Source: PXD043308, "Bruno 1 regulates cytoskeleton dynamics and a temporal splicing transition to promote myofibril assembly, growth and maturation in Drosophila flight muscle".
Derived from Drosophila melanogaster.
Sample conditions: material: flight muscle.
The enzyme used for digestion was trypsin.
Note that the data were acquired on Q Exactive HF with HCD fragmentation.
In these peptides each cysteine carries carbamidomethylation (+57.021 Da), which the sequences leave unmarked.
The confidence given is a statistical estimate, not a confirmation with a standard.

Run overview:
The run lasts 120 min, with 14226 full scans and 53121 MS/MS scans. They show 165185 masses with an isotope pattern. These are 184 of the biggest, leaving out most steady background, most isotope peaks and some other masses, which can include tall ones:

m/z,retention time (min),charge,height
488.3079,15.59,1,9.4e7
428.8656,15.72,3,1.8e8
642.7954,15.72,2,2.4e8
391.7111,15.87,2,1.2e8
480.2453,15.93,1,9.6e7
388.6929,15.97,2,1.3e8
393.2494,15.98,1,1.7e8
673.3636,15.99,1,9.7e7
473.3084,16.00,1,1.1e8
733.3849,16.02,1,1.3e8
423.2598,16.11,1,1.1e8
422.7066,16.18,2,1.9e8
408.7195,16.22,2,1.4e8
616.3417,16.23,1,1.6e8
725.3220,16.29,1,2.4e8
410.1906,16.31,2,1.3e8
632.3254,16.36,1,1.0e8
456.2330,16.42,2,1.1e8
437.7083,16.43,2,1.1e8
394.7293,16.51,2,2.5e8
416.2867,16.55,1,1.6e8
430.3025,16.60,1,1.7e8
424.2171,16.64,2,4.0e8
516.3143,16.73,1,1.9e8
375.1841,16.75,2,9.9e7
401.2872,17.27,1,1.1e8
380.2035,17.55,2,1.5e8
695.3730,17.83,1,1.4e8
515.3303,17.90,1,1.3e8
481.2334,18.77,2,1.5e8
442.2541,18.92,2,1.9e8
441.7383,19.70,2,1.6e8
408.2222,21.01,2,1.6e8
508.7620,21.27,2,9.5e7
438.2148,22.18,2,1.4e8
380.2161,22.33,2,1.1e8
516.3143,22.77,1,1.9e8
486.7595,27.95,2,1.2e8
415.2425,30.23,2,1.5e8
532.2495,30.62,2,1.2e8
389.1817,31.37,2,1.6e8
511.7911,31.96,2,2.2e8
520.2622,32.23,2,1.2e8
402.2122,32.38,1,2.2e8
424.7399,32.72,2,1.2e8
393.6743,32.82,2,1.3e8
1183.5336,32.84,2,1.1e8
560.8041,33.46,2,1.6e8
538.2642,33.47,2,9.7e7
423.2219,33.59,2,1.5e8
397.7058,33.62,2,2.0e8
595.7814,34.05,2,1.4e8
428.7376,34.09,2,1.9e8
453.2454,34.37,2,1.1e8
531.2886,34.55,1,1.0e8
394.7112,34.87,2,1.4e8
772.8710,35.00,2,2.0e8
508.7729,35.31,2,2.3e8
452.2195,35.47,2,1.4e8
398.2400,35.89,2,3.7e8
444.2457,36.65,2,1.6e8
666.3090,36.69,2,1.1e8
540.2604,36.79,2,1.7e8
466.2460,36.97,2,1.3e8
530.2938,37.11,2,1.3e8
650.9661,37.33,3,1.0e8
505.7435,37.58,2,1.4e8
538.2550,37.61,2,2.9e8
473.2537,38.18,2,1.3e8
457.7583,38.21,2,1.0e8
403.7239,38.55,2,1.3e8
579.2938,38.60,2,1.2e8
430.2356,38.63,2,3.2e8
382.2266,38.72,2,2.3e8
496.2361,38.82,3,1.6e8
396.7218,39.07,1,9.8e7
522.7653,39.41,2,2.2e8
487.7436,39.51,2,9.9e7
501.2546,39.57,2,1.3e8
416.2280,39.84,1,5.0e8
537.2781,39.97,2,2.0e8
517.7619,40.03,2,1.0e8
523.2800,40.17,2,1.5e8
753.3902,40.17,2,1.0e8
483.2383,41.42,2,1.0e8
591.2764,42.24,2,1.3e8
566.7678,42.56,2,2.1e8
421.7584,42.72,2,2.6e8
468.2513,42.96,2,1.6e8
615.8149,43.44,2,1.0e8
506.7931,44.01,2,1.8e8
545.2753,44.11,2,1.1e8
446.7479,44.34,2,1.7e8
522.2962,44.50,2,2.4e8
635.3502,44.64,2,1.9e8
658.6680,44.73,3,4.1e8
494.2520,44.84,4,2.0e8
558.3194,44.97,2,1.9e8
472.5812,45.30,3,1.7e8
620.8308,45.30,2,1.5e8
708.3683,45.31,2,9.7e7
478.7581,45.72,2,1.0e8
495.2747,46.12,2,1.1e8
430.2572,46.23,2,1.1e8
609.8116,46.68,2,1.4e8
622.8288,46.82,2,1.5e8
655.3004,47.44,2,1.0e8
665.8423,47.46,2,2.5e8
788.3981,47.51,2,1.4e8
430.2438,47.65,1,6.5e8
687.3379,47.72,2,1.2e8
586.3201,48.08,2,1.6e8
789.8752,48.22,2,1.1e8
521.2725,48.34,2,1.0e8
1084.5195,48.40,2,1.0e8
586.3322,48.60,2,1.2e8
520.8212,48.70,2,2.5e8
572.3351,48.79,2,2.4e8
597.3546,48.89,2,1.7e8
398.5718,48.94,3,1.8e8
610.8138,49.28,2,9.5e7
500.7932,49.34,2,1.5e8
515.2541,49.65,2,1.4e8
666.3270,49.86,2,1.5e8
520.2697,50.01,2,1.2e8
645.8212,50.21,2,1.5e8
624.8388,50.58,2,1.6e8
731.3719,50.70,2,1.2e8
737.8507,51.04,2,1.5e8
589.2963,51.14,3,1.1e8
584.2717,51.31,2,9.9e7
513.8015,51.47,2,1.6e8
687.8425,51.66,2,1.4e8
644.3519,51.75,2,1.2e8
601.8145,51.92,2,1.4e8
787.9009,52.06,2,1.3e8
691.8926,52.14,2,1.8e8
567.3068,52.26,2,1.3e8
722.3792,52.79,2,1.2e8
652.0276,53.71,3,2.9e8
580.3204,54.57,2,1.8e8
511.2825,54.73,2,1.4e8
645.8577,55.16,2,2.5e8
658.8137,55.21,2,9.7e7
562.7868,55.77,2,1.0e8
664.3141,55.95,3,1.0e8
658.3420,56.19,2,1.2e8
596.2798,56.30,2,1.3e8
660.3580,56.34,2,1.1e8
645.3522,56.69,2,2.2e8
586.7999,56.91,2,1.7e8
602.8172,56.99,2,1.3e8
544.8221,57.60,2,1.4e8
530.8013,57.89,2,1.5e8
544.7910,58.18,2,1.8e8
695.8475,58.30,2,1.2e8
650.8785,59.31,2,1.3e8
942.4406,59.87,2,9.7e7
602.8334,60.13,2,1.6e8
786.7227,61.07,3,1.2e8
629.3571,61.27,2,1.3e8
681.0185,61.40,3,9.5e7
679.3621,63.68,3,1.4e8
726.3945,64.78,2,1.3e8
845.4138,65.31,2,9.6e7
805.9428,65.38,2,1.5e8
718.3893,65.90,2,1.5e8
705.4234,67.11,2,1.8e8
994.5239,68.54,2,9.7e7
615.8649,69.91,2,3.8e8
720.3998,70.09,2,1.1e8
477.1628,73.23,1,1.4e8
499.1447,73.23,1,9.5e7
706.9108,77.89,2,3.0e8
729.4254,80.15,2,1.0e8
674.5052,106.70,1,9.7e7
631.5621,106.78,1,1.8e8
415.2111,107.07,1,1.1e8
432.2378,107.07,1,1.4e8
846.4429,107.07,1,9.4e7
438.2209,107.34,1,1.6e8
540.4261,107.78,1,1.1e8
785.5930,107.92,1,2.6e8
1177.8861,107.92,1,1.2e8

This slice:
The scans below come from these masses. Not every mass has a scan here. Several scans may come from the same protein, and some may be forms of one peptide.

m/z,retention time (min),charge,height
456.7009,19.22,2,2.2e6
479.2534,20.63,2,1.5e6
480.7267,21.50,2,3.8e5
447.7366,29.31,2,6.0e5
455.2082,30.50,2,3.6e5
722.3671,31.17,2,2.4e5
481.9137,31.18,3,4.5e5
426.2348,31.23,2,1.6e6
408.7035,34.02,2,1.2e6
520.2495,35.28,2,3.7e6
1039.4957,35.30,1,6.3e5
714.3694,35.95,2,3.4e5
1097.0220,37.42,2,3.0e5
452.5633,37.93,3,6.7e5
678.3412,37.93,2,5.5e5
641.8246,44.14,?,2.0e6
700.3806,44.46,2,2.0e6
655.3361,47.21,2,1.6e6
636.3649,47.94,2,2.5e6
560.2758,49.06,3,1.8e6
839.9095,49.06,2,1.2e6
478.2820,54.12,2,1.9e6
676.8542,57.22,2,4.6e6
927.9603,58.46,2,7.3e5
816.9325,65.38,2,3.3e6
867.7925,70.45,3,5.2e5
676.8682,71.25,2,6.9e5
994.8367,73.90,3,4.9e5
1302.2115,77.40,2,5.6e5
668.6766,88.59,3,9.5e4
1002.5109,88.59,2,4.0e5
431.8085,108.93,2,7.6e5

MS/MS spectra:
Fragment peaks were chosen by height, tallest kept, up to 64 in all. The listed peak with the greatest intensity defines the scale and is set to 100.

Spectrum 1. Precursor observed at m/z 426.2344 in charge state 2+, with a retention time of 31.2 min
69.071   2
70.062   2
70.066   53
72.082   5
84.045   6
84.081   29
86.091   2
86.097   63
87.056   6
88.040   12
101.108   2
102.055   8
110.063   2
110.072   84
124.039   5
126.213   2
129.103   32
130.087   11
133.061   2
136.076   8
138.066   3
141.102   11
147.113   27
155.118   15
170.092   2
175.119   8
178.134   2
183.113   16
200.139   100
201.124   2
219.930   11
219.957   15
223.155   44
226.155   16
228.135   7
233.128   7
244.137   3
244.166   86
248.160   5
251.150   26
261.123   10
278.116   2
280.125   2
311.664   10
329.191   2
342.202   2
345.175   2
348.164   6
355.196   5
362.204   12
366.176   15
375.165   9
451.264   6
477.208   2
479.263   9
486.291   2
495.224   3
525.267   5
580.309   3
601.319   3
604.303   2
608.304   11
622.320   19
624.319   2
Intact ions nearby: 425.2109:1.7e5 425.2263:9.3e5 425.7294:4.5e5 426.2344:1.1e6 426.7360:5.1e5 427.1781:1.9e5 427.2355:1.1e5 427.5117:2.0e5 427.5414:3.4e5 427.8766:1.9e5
Best hit: HIDIEPK
Chance of being right: 0.99
Interpreted peaks:
| m/z | ion |
|---|---|
| 70.07 | P immonium |
| 84.05 | E-H2O immonium |
| 84.08 | K-NH3 immonium |
| 86.10 | L/I immonium |
| 88.04 | D immonium |
| 101.11 | K immonium |
| 102.06 | E immonium |
| 110.07 | H immonium |
| 129.10 | y1-H2O |
| 130.09 | y1-NH3 |
| 147.11 | y1 |
| 223.16 | a2 |
| 226.16 | y2-H2O |
| 244.17 | y2 |
| 251.15 | b2 |
| 342.20 | int IDI |
| 348.16 | b3-H2O |
| 355.20 | y3-H2O |
| 366.18 | b3 |
| 451.26 | a4 |
| 479.26 | b4 |
| 486.29 | y4 |
| 580.31 | a5 |
| 601.32 | y5 |
| 608.30 | b5 |

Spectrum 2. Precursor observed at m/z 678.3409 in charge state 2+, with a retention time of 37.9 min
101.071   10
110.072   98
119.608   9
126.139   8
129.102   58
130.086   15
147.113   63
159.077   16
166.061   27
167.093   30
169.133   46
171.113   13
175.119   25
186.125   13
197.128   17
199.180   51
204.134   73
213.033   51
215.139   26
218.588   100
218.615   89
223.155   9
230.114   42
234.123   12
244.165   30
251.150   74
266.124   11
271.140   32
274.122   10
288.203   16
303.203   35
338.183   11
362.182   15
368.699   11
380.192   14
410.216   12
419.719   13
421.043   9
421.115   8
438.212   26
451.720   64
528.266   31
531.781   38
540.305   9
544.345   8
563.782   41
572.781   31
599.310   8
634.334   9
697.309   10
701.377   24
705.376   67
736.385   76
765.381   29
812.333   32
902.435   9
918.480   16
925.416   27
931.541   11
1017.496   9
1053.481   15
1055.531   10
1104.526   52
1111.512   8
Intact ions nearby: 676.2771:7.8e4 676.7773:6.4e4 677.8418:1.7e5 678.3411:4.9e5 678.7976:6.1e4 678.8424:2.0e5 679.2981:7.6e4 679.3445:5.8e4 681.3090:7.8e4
Best hit: SAAAHMQDIQVGK
Chance of being right: 0.99
Interpreted peaks:
| m/z | ion |
|---|---|
| 101.07 | Q immonium |
| 110.07 | H immonium |
| 129.10 | y1-H2O |
| 130.09 | y1-NH3 |
| 147.11 | y1 |
| 159.08 | b2 |
| 186.13 | y2-H2O |
| 204.13 | y2 |
| 230.11 | b3 |
| 303.20 | y3 |
| 410.22 | a5 |
| 438.21 | b5 |
| 528.27 | y9^2 |
| 544.35 | y5 |
| 563.78 | y10^2 |
| 599.31 | y11^2 |
| 697.31 | b7 |
| 812.33 | b8 |
| 918.48 | y8 |
| 925.42 | b9 |
| 1053.48 | b10 |
| 1055.53 | y9 |

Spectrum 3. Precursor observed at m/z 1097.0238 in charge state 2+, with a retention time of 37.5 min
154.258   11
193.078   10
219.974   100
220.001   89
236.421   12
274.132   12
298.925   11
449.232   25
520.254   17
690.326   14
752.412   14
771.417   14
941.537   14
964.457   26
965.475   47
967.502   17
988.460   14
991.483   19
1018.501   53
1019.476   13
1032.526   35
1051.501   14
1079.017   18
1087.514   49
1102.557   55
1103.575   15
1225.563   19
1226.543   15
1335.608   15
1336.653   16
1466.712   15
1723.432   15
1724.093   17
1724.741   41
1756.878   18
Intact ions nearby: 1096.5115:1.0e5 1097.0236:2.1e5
Best hit: ELGHTTSLQSSSPTTTDTSNK at M+1
Chance of being right: 0.90
Interpreted peaks:
| m/z | ion |
|---|---|
| 449.23 | y4 |
| 520.25 | b5-H2O |
| 964.46 | y9 |
| 967.50 | b9 |
| 1051.50 | y10 |
| 1087.51 | precursor-H2O^2 |
| 1225.56 | y12 |
| 1335.61 | y13-H2O |
| 1466.71 | y14 |

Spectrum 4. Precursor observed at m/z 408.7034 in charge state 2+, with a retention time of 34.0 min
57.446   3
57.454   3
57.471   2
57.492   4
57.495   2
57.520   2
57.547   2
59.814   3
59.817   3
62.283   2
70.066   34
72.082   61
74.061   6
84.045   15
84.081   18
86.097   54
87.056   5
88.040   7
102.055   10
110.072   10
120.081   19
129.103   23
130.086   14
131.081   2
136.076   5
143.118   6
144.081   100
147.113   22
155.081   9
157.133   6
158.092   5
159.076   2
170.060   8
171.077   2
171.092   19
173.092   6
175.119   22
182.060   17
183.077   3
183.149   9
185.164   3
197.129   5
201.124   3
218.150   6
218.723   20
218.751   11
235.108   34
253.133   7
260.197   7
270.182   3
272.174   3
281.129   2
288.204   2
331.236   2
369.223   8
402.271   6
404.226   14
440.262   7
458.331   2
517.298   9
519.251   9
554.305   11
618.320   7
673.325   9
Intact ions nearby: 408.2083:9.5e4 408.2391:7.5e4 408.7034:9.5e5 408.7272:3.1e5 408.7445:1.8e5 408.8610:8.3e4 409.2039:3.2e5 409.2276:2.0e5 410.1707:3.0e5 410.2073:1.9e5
Best hit: DFNAPPR
Chance of being right: 0.99
Interpreted peaks:
| m/z | ion |
|---|---|
| 70.07 | P immonium |
| 87.06 | N immonium |
| 88.04 | a1 |
| 120.08 | F immonium |
| 158.09 | y1-NH3 |
| 175.12 | y1 |
| 235.11 | a2 |
| 272.17 | y2 |
| 369.22 | y3 |
| 440.26 | y4 |
| 554.31 | y5 |

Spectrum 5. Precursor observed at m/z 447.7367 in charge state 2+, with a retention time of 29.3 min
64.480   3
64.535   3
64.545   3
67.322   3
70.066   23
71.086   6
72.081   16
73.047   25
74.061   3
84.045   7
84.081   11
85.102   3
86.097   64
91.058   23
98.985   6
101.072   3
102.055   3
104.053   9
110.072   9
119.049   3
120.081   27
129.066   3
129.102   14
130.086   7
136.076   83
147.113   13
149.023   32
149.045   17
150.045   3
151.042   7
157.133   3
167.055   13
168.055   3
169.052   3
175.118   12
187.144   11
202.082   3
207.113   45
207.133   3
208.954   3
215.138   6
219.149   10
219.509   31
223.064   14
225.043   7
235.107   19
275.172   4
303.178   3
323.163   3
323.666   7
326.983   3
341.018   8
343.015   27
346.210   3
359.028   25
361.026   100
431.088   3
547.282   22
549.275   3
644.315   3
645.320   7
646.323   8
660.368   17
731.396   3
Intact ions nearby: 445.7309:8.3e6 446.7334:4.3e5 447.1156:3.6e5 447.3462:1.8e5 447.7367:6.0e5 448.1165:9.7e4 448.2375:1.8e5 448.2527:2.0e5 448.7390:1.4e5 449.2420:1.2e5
Best hit: YAISNAQK
Chance of being right: 0.99
Interpreted peaks:
| m/z | ion |
|---|---|
| 84.05 | Q-NH3 immonium |
| 84.08 | K-NH3 immonium |
| 86.10 | L/I immonium |
| 101.07 | Q immonium |
| 129.10 | y1-H2O |
| 130.09 | y1-NH3 |
| 136.08 | Y immonium |
| 147.11 | y1 |
| 207.11 | a2 |
| 235.11 | b2 |
| 275.17 | y2 |
| 346.21 | y3 |
| 547.28 | y5 |
| 549.28 | b5 |
| 660.37 | y6 |
| 731.40 | y7 |

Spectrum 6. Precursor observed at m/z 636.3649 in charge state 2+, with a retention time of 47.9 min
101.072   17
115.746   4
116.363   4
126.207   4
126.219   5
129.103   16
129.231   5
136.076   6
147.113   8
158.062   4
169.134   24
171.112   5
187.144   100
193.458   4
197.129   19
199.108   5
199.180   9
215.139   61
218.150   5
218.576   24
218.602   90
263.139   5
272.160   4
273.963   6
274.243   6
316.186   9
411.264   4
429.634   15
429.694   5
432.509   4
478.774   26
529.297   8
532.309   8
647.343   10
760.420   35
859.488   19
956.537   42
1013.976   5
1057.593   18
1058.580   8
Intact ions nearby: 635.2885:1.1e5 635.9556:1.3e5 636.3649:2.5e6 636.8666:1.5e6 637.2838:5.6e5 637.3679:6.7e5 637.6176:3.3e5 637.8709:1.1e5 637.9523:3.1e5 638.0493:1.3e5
Best hit: TITPVLDSQVAK
Chance of being right: 0.99
Interpreted peaks:
| m/z | ion |
|---|---|
| 101.07 | Q immonium |
| 129.10 | y1-H2O |
| 147.11 | y1 |
| 171.11 | int VA |
| 187.14 | a2 |
| 197.13 | b2-H2O |
| 199.11 | int TP |
| 215.14 | b2 |
| 218.15 | y2 |
| 316.19 | b3 |
| 478.77 | y9^2 |
| 529.30 | y10^2 |
| 532.31 | y5 |
| 760.42 | y7 |
| 859.49 | y8 |
| 956.54 | y9 |
| 1057.59 | y10 |

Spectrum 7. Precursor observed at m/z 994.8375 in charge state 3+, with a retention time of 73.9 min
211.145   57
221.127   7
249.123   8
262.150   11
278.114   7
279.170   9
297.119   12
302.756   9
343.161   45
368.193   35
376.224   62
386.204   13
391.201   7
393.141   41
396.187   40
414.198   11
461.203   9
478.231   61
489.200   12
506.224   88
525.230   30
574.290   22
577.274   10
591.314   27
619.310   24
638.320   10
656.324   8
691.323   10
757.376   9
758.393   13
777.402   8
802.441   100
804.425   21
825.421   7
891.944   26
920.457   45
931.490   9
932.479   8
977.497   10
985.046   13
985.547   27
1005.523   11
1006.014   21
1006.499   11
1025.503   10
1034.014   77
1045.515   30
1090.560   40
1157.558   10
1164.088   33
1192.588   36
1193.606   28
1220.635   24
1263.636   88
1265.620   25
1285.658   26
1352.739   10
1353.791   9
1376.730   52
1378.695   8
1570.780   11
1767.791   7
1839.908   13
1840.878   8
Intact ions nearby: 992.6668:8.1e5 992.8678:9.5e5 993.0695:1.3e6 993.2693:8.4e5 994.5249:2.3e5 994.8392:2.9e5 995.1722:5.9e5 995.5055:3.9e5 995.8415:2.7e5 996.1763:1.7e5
Best hit: EAGGVELFIGGIGPDGHIAFNEPGSSLVSR
Chance of being right: 0.99
Interpreted peaks:
| m/z | ion |
|---|---|
| 262.15 | y2 |
| 297.12 | b4-H2O |
| 343.16 | int GGVE |
| 386.20 | a5 |
| 396.19 | b5-H2O |
| 414.20 | b5 |
| 525.23 | b6-H2O |
| 638.32 | b7-H2O |
| 656.32 | b7 |
| 777.40 | y15-NH3^2 |
| 802.44 | y8 |
| 891.94 | y17^2 |
| 920.46 | y18^2 |
| 931.49 | y9 |
| 1005.52 | y20^2 |
| 1025.50 | y21-NH3^2 |
| 1034.01 | y21^2 |
| 1045.52 | y10 |
| 1090.56 | y22^2 |
| 1164.09 | y23^2 |
| 1192.59 | y11 |
| 1220.64 | y24^2 |
| 1263.64 | y12 |
| 1376.73 | y13 |
| 1570.78 | y15 |
| 1839.91 | y18 |

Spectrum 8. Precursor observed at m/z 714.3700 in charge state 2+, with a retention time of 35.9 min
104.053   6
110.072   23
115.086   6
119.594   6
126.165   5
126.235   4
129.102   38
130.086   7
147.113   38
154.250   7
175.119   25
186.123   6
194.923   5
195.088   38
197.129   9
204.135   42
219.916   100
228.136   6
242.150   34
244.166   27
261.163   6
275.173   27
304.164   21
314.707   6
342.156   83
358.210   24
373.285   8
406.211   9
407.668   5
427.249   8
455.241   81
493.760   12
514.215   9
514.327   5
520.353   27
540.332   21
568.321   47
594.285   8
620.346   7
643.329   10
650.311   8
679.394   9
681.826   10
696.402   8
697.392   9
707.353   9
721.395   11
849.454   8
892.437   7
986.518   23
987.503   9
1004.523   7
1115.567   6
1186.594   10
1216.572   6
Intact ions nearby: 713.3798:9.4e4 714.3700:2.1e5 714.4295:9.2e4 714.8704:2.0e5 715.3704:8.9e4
Best hit: AAVAEHQTTLMAGK
Chance of being right: 0.99
Interpreted peaks:
| m/z | ion |
|---|---|
| 104.05 | M immonium |
| 110.07 | H immonium |
| 115.09 | a2 |
| 129.10 | y1-H2O |
| 130.09 | y1-NH3 |
| 147.11 | y1 |
| 186.12 | y2-H2O |
| 204.14 | y2 |
| 242.15 | b3 |
| 275.17 | y3 |
| 406.21 | y4 |
| 493.76 | y9^2 |
| 620.35 | y6 |
| 643.33 | y12^2 |
| 707.35 | b7 |
| 721.40 | y7 |
| 849.45 | y8 |
| 986.52 | y9 |
| 1004.52 | b10-H2O |
| 1115.57 | y10 |
| 1186.59 | y11 |

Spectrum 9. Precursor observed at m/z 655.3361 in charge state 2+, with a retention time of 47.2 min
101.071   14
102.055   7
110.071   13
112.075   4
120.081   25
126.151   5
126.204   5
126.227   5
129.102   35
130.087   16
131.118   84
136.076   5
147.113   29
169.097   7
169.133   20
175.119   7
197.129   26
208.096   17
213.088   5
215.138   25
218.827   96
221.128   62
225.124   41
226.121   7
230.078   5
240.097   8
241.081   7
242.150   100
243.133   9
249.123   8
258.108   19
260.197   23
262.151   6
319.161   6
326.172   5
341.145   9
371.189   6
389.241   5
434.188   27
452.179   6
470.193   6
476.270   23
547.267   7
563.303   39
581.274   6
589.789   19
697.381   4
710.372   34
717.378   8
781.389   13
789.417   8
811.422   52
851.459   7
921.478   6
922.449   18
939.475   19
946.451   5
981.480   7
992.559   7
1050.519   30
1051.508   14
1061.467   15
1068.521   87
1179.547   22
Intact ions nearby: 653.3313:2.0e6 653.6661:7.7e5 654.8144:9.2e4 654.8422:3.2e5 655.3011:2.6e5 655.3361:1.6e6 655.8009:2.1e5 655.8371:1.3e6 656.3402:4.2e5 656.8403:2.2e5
Best hit: LQEQTFSSELK
Chance of being right: 0.99
Interpreted peaks:
| m/z | ion |
|---|---|
| 101.07 | Q immonium |
| 102.06 | E immonium |
| 120.08 | F immonium |
| 129.10 | y1-H2O |
| 130.09 | y1-NH3 |
| 147.11 | y1 |
| 215.14 | int EL-CO |
| 225.12 | b2-NH3 |
| 240.10 | int QE-H2O |
| 242.15 | b2 |
| 243.13 | int EL |
| 258.11 | int QE |
| 260.20 | y2 |
| 371.19 | b3 |
| 389.24 | y3 |
| 476.27 | y4 |
| 563.30 | y5 |
| 589.79 | y10-H2O^2 |
| 710.37 | y6 |
| 811.42 | y7 |
| 921.48 | y8-H2O |
| 922.45 | y8-NH3 |
| 939.48 | y8 |
| 1050.52 | y9-H2O |
| 1068.52 | y9 |
| 1179.55 | y10-NH3 |
Probable second peptide in the scan: TFDNDGLIDGDK (2+, m/z 655.30): b2 249.12, y3 319.16, y4 434.19, y7 717.38, y9 946.45

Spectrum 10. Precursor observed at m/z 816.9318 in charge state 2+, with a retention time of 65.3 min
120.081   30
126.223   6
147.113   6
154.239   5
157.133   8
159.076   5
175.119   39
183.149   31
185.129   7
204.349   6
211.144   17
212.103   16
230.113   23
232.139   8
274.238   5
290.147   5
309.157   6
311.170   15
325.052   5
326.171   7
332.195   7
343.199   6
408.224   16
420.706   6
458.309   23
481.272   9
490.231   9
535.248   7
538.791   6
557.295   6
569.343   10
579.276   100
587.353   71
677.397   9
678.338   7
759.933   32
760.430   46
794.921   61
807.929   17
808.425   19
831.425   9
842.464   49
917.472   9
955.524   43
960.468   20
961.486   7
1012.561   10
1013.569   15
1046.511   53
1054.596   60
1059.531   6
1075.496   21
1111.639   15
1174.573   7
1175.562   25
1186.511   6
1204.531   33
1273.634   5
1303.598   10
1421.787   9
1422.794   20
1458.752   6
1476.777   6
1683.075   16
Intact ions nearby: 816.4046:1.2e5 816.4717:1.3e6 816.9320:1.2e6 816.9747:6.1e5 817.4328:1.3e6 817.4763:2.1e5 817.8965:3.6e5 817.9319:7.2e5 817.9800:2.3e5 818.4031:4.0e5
Best hit: not identified
Some peaks fit a peptide that may have been co-isolated: LAFVEDELEVAEDR (2+, m/z 817.90): y1 175.12, b2 185.13, y2 290.15, b3 332.20, y7 831.43, y8 960.47, b9 1046.51, y9 1075.50, y10 1204.53, y11 1303.60

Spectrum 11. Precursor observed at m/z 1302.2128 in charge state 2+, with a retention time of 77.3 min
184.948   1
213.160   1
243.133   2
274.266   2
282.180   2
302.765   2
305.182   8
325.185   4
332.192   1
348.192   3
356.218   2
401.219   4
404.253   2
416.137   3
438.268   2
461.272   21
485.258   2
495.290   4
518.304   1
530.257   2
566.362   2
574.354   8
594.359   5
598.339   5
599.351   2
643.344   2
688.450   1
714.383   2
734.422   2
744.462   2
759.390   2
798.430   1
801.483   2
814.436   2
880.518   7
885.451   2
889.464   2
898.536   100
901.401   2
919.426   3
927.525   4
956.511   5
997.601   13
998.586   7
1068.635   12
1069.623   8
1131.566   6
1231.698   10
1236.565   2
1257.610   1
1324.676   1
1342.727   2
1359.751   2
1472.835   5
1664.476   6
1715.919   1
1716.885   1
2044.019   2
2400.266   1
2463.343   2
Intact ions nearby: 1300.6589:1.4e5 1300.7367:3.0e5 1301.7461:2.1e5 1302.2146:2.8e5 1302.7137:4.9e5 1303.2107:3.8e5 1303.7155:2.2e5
Best hit: IVSLFAEQNELQYAVPGGLIGVGTK
Chance of being right: 0.99
Interpreted peaks:
| m/z | ion |
|---|---|
| 213.16 | b2 |
| 243.13 | int EL |
| 282.18 | b3-H2O |
| 305.18 | y3 |
| 325.19 | int AVPG |
| 348.19 | int SLF |
| 404.25 | y4 |
| 438.27 | int PGGLI |
| 461.27 | y5 |
| 495.29 | int PGGLIG |
| 574.35 | y6 |
| 744.46 | y8 |
| 801.48 | y9 |
| 880.52 | y10-H2O |
| 898.54 | y10 |
| 997.60 | y11 |
| 1068.64 | y12 |
| 1131.57 | b10 |
| 1231.70 | y13 |
| 1342.73 | y14-NH3 |
| 1359.75 | y14 |
| 1472.84 | y15 |
| 1715.92 | y17 |

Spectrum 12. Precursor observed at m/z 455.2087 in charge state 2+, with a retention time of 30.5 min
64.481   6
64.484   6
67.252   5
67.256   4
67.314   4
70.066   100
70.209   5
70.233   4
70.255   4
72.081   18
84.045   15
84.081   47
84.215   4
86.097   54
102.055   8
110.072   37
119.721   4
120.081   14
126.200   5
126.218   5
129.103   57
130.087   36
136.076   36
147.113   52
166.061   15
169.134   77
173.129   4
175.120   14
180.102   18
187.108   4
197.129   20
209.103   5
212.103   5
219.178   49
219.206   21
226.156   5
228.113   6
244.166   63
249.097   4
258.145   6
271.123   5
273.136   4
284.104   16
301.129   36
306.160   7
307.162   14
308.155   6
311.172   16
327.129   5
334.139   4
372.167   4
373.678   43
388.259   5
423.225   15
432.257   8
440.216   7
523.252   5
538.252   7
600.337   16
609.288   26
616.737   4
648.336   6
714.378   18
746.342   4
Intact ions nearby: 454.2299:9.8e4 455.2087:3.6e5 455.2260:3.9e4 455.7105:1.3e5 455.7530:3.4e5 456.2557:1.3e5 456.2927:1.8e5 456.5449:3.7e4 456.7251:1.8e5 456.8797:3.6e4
Best hit: YHADFEK
Chance of being right: 0.99
Interpreted peaks:
| m/z | ion |
|---|---|
| 84.05 | E-H2O immonium |
| 84.08 | K-NH3 immonium |
| 102.06 | E immonium |
| 110.07 | H immonium |
| 120.08 | F immonium |
| 129.10 | y1-H2O |
| 130.09 | y1-NH3 |
| 136.08 | Y immonium |
| 147.11 | y1 |
| 258.15 | y2-H2O |
| 273.14 | a2 |
| 301.13 | b2 |
| 334.14 | int ADF |
| 372.17 | b3 |
| 373.68 | y6^2 |
| 423.23 | y3 |
| 538.25 | y4 |
| 609.29 | y5 |
| 746.34 | y6 |

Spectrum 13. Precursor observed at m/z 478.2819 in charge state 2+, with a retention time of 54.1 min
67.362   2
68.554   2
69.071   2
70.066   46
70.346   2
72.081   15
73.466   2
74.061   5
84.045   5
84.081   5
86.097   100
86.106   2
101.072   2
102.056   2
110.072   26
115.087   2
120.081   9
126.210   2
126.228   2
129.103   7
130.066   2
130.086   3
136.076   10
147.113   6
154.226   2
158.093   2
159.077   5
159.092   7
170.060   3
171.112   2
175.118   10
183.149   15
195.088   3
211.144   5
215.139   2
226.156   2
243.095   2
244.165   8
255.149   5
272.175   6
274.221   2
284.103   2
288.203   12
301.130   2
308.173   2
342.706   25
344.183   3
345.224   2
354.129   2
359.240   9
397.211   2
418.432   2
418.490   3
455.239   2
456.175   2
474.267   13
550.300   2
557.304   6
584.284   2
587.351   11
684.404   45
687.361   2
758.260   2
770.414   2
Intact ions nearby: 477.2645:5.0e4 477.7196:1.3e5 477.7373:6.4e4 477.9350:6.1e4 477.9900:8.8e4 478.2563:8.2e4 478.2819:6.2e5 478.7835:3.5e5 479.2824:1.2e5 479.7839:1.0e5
Best hit: TGIPLDALR
Chance of being right: 0.99
Interpreted peaks:
| m/z | ion |
|---|---|
| 70.07 | P immonium |
| 74.06 | a1 |
| 86.10 | L/I immonium |
| 158.09 | y1-NH3 |
| 159.08 | b2 |
| 171.11 | int GI |
| 175.12 | y1 |
| 183.15 | int IP-CO |
| 211.14 | int IP |
| 244.17 | a3 |
| 288.20 | y2 |
| 342.71 | y6^2 |
| 359.24 | y3 |
| 397.21 | int PLDA |
| 474.27 | y4 |
| 587.35 | y5 |
| 684.40 | y6 |

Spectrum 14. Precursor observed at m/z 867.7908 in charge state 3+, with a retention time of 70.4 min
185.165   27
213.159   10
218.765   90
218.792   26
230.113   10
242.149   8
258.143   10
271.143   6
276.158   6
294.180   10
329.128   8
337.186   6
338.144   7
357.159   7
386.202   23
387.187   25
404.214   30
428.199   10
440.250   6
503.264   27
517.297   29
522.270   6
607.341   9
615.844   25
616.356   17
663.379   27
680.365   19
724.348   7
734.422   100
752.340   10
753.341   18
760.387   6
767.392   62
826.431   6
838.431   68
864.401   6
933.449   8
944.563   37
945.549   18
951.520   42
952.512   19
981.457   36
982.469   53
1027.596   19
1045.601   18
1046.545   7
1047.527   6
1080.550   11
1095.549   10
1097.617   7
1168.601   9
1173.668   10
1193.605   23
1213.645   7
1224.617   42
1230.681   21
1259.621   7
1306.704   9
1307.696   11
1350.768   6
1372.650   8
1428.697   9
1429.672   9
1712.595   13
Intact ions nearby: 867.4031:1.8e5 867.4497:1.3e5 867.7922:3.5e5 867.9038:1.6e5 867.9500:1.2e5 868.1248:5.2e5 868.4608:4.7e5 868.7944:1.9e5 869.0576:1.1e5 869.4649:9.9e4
Best hit: VIIAHEAPLTQGFGSELASYIQEK
Chance of being right: 0.99
Interpreted peaks:
| m/z | ion |
|---|---|
| 185.17 | a2 |
| 213.16 | b2 |
| 230.11 | int TQ |
| 242.15 | int IQ |
| 258.14 | y2-H2O |
| 276.16 | y2 |
| 338.14 | int AHE |
| 386.20 | y3-H2O |
| 387.19 | y3-NH3 |
| 404.21 | y3 |
| 440.25 | int PLTQ |
| 517.30 | y4 |
| 607.34 | b12-NH3^2 |
| 615.84 | b12^2 |
| 663.38 | b6 |
| 680.37 | y5 |
| 734.42 | b7 |
| 767.39 | y6 |
| 838.43 | y7 |
| 944.56 | b9 |
| 951.52 | y8 |
| 952.51 | b19-H2O^2 |
| 1027.60 | b10-H2O |
| 1045.60 | b10 |
| 1080.55 | y9 |
| 1173.67 | b11 |
| 1213.65 | b12-NH3 |
| 1224.62 | y11 |
| 1230.68 | b12 |
| 1428.70 | y13 |
Probable second peptide in the scan: APCVIFIDEIDSVGAK (2+, m/z 867.45): b3 329.13, b4 428.20, y9 933.45, y11 1193.61

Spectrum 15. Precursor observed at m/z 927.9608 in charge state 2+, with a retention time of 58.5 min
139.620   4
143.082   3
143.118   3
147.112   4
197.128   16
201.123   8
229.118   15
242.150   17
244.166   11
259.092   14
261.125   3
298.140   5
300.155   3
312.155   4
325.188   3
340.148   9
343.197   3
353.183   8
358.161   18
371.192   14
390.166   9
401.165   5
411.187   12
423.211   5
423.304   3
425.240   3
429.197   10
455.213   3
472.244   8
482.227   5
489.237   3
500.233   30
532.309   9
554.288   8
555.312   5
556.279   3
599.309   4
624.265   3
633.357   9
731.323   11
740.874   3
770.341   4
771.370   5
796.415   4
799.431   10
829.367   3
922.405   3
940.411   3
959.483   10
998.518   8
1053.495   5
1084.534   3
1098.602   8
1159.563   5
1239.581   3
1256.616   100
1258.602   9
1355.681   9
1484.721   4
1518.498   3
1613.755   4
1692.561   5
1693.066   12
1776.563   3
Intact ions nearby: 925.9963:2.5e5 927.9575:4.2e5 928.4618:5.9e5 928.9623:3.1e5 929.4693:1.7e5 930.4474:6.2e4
Best hit: AAVEEVPAEYYTSQLGK
Chance of being right: 0.99
Interpreted peaks:
| m/z | ion |
|---|---|
| 143.08 | b2 |
| 147.11 | y1 |
| 197.13 | int VP |
| 201.12 | int VE-CO |
| 229.12 | int VE |
| 242.15 | b3 |
| 259.09 | int EE |
| 298.14 | int PAE |
| 300.16 | int AVE |
| 340.15 | int VEE-H2O |
| 343.20 | a4 |
| 353.18 | b4-H2O |
| 358.16 | int VEE |
| 371.19 | b4 |
| 429.20 | int AVEE |
| 455.21 | int EEVP |
| 482.23 | b5-H2O |
| 500.23 | b5 |
| 532.31 | y5 |
| 599.31 | b6 |
| 624.27 | int PAEYY |
| 633.36 | y6 |
| 796.42 | y7 |
| 959.48 | y8 |
| 1159.56 | y10 |
| 1239.58 | y11-NH3 |
| 1256.62 | y11 |
| 1355.68 | y12 |
| 1484.72 | y13 |
| 1613.76 | y14 |

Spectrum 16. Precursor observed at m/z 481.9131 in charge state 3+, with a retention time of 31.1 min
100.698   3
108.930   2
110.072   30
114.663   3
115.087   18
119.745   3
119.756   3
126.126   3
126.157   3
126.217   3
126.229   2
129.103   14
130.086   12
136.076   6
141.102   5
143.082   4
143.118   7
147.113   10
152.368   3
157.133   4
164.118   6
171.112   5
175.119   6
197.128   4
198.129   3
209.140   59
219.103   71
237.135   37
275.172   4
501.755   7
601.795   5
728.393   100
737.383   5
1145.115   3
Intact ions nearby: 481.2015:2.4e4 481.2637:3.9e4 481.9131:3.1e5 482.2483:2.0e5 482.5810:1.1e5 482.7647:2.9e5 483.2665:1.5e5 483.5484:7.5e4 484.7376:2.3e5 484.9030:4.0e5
Against scan 8, the neutral mass is about 15.99 Da heavier. The peaks in common include scan 8's y1 and y3. Shifted by that mass, divided by the ion's charge: scan 8's y7 to 737.38, y9^2 to 501.76.
Best hit: AAVAEHQTTLM(ox)AGK
Chance of being right: 0.90
Interpreted peaks:
| m/z | ion |
|---|---|
| 110.07 | H immonium |
| 115.09 | a2 |
| 129.10 | y1-H2O |
| 130.09 | y1-NH3 |
| 143.08 | b2 |
| 147.11 | y1 |
| 275.17 | y3 |
| 501.76 | y9^2 |
| 601.80 | y11^2 |
| 737.38 | y7 |

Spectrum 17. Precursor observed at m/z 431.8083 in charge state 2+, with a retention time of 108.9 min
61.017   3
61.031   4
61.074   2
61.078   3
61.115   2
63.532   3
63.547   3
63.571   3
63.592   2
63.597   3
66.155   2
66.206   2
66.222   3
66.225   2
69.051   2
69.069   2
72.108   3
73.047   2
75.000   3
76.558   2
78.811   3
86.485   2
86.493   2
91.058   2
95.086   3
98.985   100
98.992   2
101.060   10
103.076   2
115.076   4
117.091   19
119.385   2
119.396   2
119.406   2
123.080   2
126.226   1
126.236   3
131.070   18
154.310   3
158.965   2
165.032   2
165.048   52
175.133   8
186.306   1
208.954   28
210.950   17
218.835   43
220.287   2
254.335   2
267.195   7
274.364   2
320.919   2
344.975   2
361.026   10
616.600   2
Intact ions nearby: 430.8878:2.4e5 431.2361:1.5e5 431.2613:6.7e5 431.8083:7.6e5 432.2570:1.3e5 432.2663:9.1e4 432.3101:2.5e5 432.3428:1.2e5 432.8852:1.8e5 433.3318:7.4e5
Best hit: not identified

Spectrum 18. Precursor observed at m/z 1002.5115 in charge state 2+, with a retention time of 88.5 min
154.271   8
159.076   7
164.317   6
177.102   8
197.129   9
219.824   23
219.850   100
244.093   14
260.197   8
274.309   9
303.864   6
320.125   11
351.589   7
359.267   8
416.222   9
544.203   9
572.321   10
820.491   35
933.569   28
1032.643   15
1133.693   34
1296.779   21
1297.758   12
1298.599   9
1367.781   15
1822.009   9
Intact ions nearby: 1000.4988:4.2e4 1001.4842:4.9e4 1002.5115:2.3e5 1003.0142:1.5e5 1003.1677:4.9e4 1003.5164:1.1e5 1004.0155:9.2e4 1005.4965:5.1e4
Best hit: DAGFDMAYTVLGQYLVLK
Chance of being right: 0.99
Interpreted peaks:
| m/z | ion |
|---|---|
| 159.08 | a2 |
| 244.09 | b3 |
| 260.20 | y2 |
| 320.13 | int GFD |
| 359.27 | y3 |
| 820.49 | y7 |
| 933.57 | y8 |
| 1032.64 | y9 |
| 1133.69 | y10 |
| 1367.78 | y12 |

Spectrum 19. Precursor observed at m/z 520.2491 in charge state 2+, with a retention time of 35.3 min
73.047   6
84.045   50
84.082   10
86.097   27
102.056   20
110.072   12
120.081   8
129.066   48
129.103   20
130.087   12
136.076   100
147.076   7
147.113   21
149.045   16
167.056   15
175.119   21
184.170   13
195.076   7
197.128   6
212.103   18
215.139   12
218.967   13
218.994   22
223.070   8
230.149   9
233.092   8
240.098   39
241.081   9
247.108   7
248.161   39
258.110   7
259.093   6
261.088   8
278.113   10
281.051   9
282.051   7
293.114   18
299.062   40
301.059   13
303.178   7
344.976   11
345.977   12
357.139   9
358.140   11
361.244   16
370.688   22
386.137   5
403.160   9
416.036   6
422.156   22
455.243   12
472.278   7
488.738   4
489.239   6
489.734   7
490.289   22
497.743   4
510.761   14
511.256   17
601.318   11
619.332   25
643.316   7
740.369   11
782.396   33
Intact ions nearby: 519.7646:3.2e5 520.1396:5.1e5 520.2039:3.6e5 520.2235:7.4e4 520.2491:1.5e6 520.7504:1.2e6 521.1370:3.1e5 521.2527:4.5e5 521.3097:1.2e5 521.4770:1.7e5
Best hit: EQYEEITK
Chance of being right: 0.99
Interpreted peaks:
| m/z | ion |
|---|---|
| 84.05 | E-H2O immonium |
| 84.08 | K-NH3 immonium |
| 86.10 | L/I immonium |
| 102.06 | a1 |
| 129.10 | y1-H2O |
| 130.09 | y1-NH3 |
| 136.08 | Y immonium |
| 147.11 | y1 |
| 230.15 | y2-H2O |
| 240.10 | b2-H2O |
| 241.08 | b2-NH3 |
| 248.16 | y2 |
| 258.11 | b2 |
| 361.24 | y3 |
| 403.16 | b3-H2O |
| 422.16 | int YEE |
| 472.28 | y4-H2O |
| 490.29 | y4 |
| 601.32 | y5-H2O |
| 619.33 | y5 |
| 782.40 | y6 |

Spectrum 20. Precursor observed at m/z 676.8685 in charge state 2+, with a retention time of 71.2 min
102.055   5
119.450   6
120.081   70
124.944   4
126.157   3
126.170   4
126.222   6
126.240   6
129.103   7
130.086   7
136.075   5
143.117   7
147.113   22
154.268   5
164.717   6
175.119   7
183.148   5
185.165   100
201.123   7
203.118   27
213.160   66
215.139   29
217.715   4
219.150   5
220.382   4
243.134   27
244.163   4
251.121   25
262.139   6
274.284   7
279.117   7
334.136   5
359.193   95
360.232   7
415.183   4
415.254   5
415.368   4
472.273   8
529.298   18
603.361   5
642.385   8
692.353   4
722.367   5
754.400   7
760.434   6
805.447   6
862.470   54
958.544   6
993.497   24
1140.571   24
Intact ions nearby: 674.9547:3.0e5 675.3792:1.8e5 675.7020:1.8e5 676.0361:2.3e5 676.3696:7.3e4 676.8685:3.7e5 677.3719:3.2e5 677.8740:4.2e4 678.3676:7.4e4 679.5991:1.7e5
Best hit: LVFMGYLGLPDK
Chance of being right: 0.99
Interpreted peaks:
| m/z | ion |
|---|---|
| 120.08 | F immonium |
| 129.10 | y1-H2O |
| 130.09 | y1-NH3 |
| 136.08 | Y immonium |
| 147.11 | y1 |
| 185.17 | a2 |
| 213.16 | b2 |
| 251.12 | int FM-CO |
| 262.14 | y2 |
| 279.12 | int FM |
| 359.19 | y3 |
| 360.23 | b3 |
| 472.27 | y4 |
| 529.30 | y5 |
| 642.39 | y6 |
| 805.45 | y7 |
| 862.47 | y8 |
| 993.50 | y9 |
| 1140.57 | y10 |

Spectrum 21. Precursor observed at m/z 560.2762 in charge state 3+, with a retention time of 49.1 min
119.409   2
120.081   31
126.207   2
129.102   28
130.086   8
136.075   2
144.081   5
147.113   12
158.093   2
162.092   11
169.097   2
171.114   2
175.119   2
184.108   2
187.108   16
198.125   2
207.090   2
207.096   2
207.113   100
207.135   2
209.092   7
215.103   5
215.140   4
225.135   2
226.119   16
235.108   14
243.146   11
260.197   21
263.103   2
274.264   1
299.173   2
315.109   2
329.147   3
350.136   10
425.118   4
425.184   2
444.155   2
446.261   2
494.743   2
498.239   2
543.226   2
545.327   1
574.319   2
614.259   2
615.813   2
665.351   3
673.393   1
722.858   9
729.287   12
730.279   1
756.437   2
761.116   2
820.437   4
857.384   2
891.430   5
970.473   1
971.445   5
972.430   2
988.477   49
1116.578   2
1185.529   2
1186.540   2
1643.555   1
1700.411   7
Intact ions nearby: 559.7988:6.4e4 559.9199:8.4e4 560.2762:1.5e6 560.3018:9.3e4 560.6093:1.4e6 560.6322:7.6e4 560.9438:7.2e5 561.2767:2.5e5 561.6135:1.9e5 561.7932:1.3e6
Best hit: SFDVNKPGCEVADLK
Chance of being right: 0.99
Interpreted peaks:
| m/z | ion |
|---|---|
| 120.08 | F immonium |
| 129.10 | y1-H2O |
| 130.09 | y1-NH3 |
| 147.11 | y1 |
| 171.11 | int VA |
| 187.11 | int DV-CO |
| 207.11 | a2 |
| 215.10 | int DV |
| 235.11 | b2 |
| 243.15 | int NK |
| 260.20 | y2 |
| 263.10 | int FD |
| 329.15 | int DVN |
| 350.14 | b3 |
| 444.16 | int PGCE |
| 446.26 | y4 |
| 494.74 | y9^2 |
| 543.23 | int PGCEV |
| 545.33 | y5 |
| 614.26 | int PGCEVA |
| 615.81 | y11^2 |
| 665.35 | y12^2 |
| 722.86 | y13^2 |
| 891.43 | y8 |
| 970.47 | y9-H2O |
| 971.45 | y9-NH3 |
| 988.48 | y9 |
| 1116.58 | y10 |

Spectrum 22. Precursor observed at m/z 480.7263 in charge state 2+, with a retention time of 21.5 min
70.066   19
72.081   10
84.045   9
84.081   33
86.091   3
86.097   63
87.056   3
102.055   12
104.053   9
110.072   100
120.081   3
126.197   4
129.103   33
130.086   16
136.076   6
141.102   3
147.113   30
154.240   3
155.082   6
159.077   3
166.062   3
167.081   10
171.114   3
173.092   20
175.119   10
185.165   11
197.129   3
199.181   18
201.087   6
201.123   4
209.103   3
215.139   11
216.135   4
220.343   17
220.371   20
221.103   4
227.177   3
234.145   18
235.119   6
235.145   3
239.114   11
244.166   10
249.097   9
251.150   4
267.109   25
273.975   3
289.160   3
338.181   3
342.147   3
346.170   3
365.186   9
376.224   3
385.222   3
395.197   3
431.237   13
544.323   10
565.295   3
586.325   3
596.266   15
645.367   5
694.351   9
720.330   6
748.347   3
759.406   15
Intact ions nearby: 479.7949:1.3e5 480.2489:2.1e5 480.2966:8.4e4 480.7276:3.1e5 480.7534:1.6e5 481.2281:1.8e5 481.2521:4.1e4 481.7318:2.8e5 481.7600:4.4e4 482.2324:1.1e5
Best hit: HESIEMSK
Chance of being right: 0.95
Interpreted peaks:
| m/z | ion |
|---|---|
| 84.05 | E-H2O immonium |
| 84.08 | K-NH3 immonium |
| 86.10 | L/I immonium |
| 102.06 | E immonium |
| 104.05 | M immonium |
| 110.07 | H immonium |
| 129.10 | y1-H2O |
| 130.09 | y1-NH3 |
| 147.11 | y1 |
| 201.12 | int SI |
| 216.14 | y2-H2O |
| 234.15 | y2 |
| 239.11 | a2 |
| 249.10 | b2-H2O |
| 267.11 | b2 |
| 365.19 | y3 |
| 596.27 | b5 |

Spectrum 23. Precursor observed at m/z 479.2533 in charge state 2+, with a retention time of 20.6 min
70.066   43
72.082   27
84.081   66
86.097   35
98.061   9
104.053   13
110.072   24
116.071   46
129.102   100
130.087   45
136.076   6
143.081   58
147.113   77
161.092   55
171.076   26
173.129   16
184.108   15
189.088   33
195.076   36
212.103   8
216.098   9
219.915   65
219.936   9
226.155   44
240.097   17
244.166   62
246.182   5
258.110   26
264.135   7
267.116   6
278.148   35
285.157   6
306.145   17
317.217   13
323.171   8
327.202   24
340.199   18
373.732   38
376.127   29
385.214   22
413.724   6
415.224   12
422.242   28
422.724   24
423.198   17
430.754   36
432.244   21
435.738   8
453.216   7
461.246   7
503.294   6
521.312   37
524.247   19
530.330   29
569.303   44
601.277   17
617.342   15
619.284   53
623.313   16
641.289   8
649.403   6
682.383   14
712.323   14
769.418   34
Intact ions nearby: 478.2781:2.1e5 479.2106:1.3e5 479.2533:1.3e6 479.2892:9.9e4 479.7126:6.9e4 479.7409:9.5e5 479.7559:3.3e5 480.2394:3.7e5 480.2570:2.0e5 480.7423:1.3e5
Best hit: STSLHDAVK
Chance of being right: 0.99
Interpreted peaks:
| m/z | ion |
|---|---|
| 72.08 | V immonium |
| 84.08 | K-NH3 immonium |
| 86.10 | L/I immonium |
| 110.07 | H immonium |
| 129.10 | y1-H2O |
| 130.09 | y1-NH3 |
| 147.11 | y1 |
| 161.09 | a2 |
| 171.08 | b2-H2O |
| 189.09 | b2 |
| 246.18 | y2 |
| 258.11 | b3-H2O |
| 285.16 | y5^2 |
| 317.22 | y3 |
| 385.21 | y7^2 |
| 415.22 | y4-NH3 |
| 423.20 | int HDAV |
| 432.24 | y4 |
| 435.74 | y8^2 |
| 569.30 | y5 |
| 641.29 | b6 |
| 682.38 | y6 |
| 712.32 | b7 |
| 769.42 | y7 |

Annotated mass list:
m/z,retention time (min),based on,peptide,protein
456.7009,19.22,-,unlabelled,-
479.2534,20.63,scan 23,STSLHDAVK,hll
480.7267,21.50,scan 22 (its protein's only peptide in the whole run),HESIEMSK,Transporter (Q6NND1) (rests on one peptide)
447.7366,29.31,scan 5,YAISNAQK,hll
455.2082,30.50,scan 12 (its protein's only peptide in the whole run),YHADFEK,Lasp (rests on one peptide)
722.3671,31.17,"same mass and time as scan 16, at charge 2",AAVAEHQTTLM(ox)AGK,hll
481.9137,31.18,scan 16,AAVAEHQTTLM(ox)AGK,hll
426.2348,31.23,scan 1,HIDIEPK,Gnpda
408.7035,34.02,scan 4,DFNAPPR,eIF2gamma
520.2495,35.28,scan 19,EQYEEITK,eIF2gamma
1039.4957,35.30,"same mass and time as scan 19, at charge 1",EQYEEITK,eIF2gamma
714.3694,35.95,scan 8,AAVAEHQTTLMAGK,hll
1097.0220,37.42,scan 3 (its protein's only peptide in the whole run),ELGHTTSLQSSSPTTTDTSNK at M+1,Transporter (Q6NND1) (rests on one peptide)
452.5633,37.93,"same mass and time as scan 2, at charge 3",SAAAHMQDIQVGK,hll
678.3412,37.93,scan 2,SAAAHMQDIQVGK,hll
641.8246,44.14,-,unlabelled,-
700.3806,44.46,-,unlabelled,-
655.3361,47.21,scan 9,LQEQTFSSELK,hll
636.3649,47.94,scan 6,TITPVLDSQVAK,eIF2gamma
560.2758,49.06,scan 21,SFDVNKPGCEVADLK,eIF2gamma
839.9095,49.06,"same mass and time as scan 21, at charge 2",SFDVNKPGCEVADLK,eIF2gamma
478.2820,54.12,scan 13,TGIPLDALR,hll
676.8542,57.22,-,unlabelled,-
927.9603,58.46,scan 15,AAVEEVPAEYYTSQLGK,"2-oxoisovalerate dehydrogenase subunit beta, mitochondrial (H0RNB9)"
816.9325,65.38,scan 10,unlabelled,-
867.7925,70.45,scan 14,VIIAHEAPLTQGFGSELASYIQEK,"2-oxoisovalerate dehydrogenase subunit beta, mitochondrial (H0RNB9)"
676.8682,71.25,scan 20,LVFMGYLGLPDK,hll
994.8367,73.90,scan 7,EAGGVELFIGGIGPDGHIAFNEPGSSLVSR,Gnpda
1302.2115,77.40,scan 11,IVSLFAEQNELQYAVPGGLIGVGTK,eIF2gamma
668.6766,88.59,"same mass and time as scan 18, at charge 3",DAGFDMAYTVLGQYLVLK,baf
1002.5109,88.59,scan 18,DAGFDMAYTVLGQYLVLK,baf
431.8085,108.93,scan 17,unlabelled,-

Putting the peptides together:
- Scans 1 and 7: 2 peptides of Glucosamine-6-phosphate deaminase (Gnpda, Q9VMP9). These scans cover residues 96-102 and 127-156 of its 273 residues.
- Scans 2, 5, 8, 9, 13, 16, 20 and 23: 7 peptides of Long-chain-fatty-acid--CoA ligase heimdall (hll, Q9V3U0). These scans cover residues 12-20, 192-202, 246-258, 345-358, 465-476, 562-570 and 632-639 of its 681 residues.
- Scans 3 and 22: 2 peptides of Transporter (CG1732, Q6NND1). These scans cover residues 18-46 of its 636 residues.
- Scans 4, 6, 11, 19 and 21: 5 peptides of Eukaryotic translation initiation factor 2 subunit 3 (eIF2gamma, Q24208). These scans cover residues 201-208, 248-254, 260-274, 317-341 and 463-474 of its 475 residues.
- Scans 14 and 15: 2 peptides of 2-oxoisovalerate dehydrogenase subunit beta, mitochondrial (CG17691-RE, H0RNB9). These scans cover residues 245-261 and 324-347 of its 391 residues.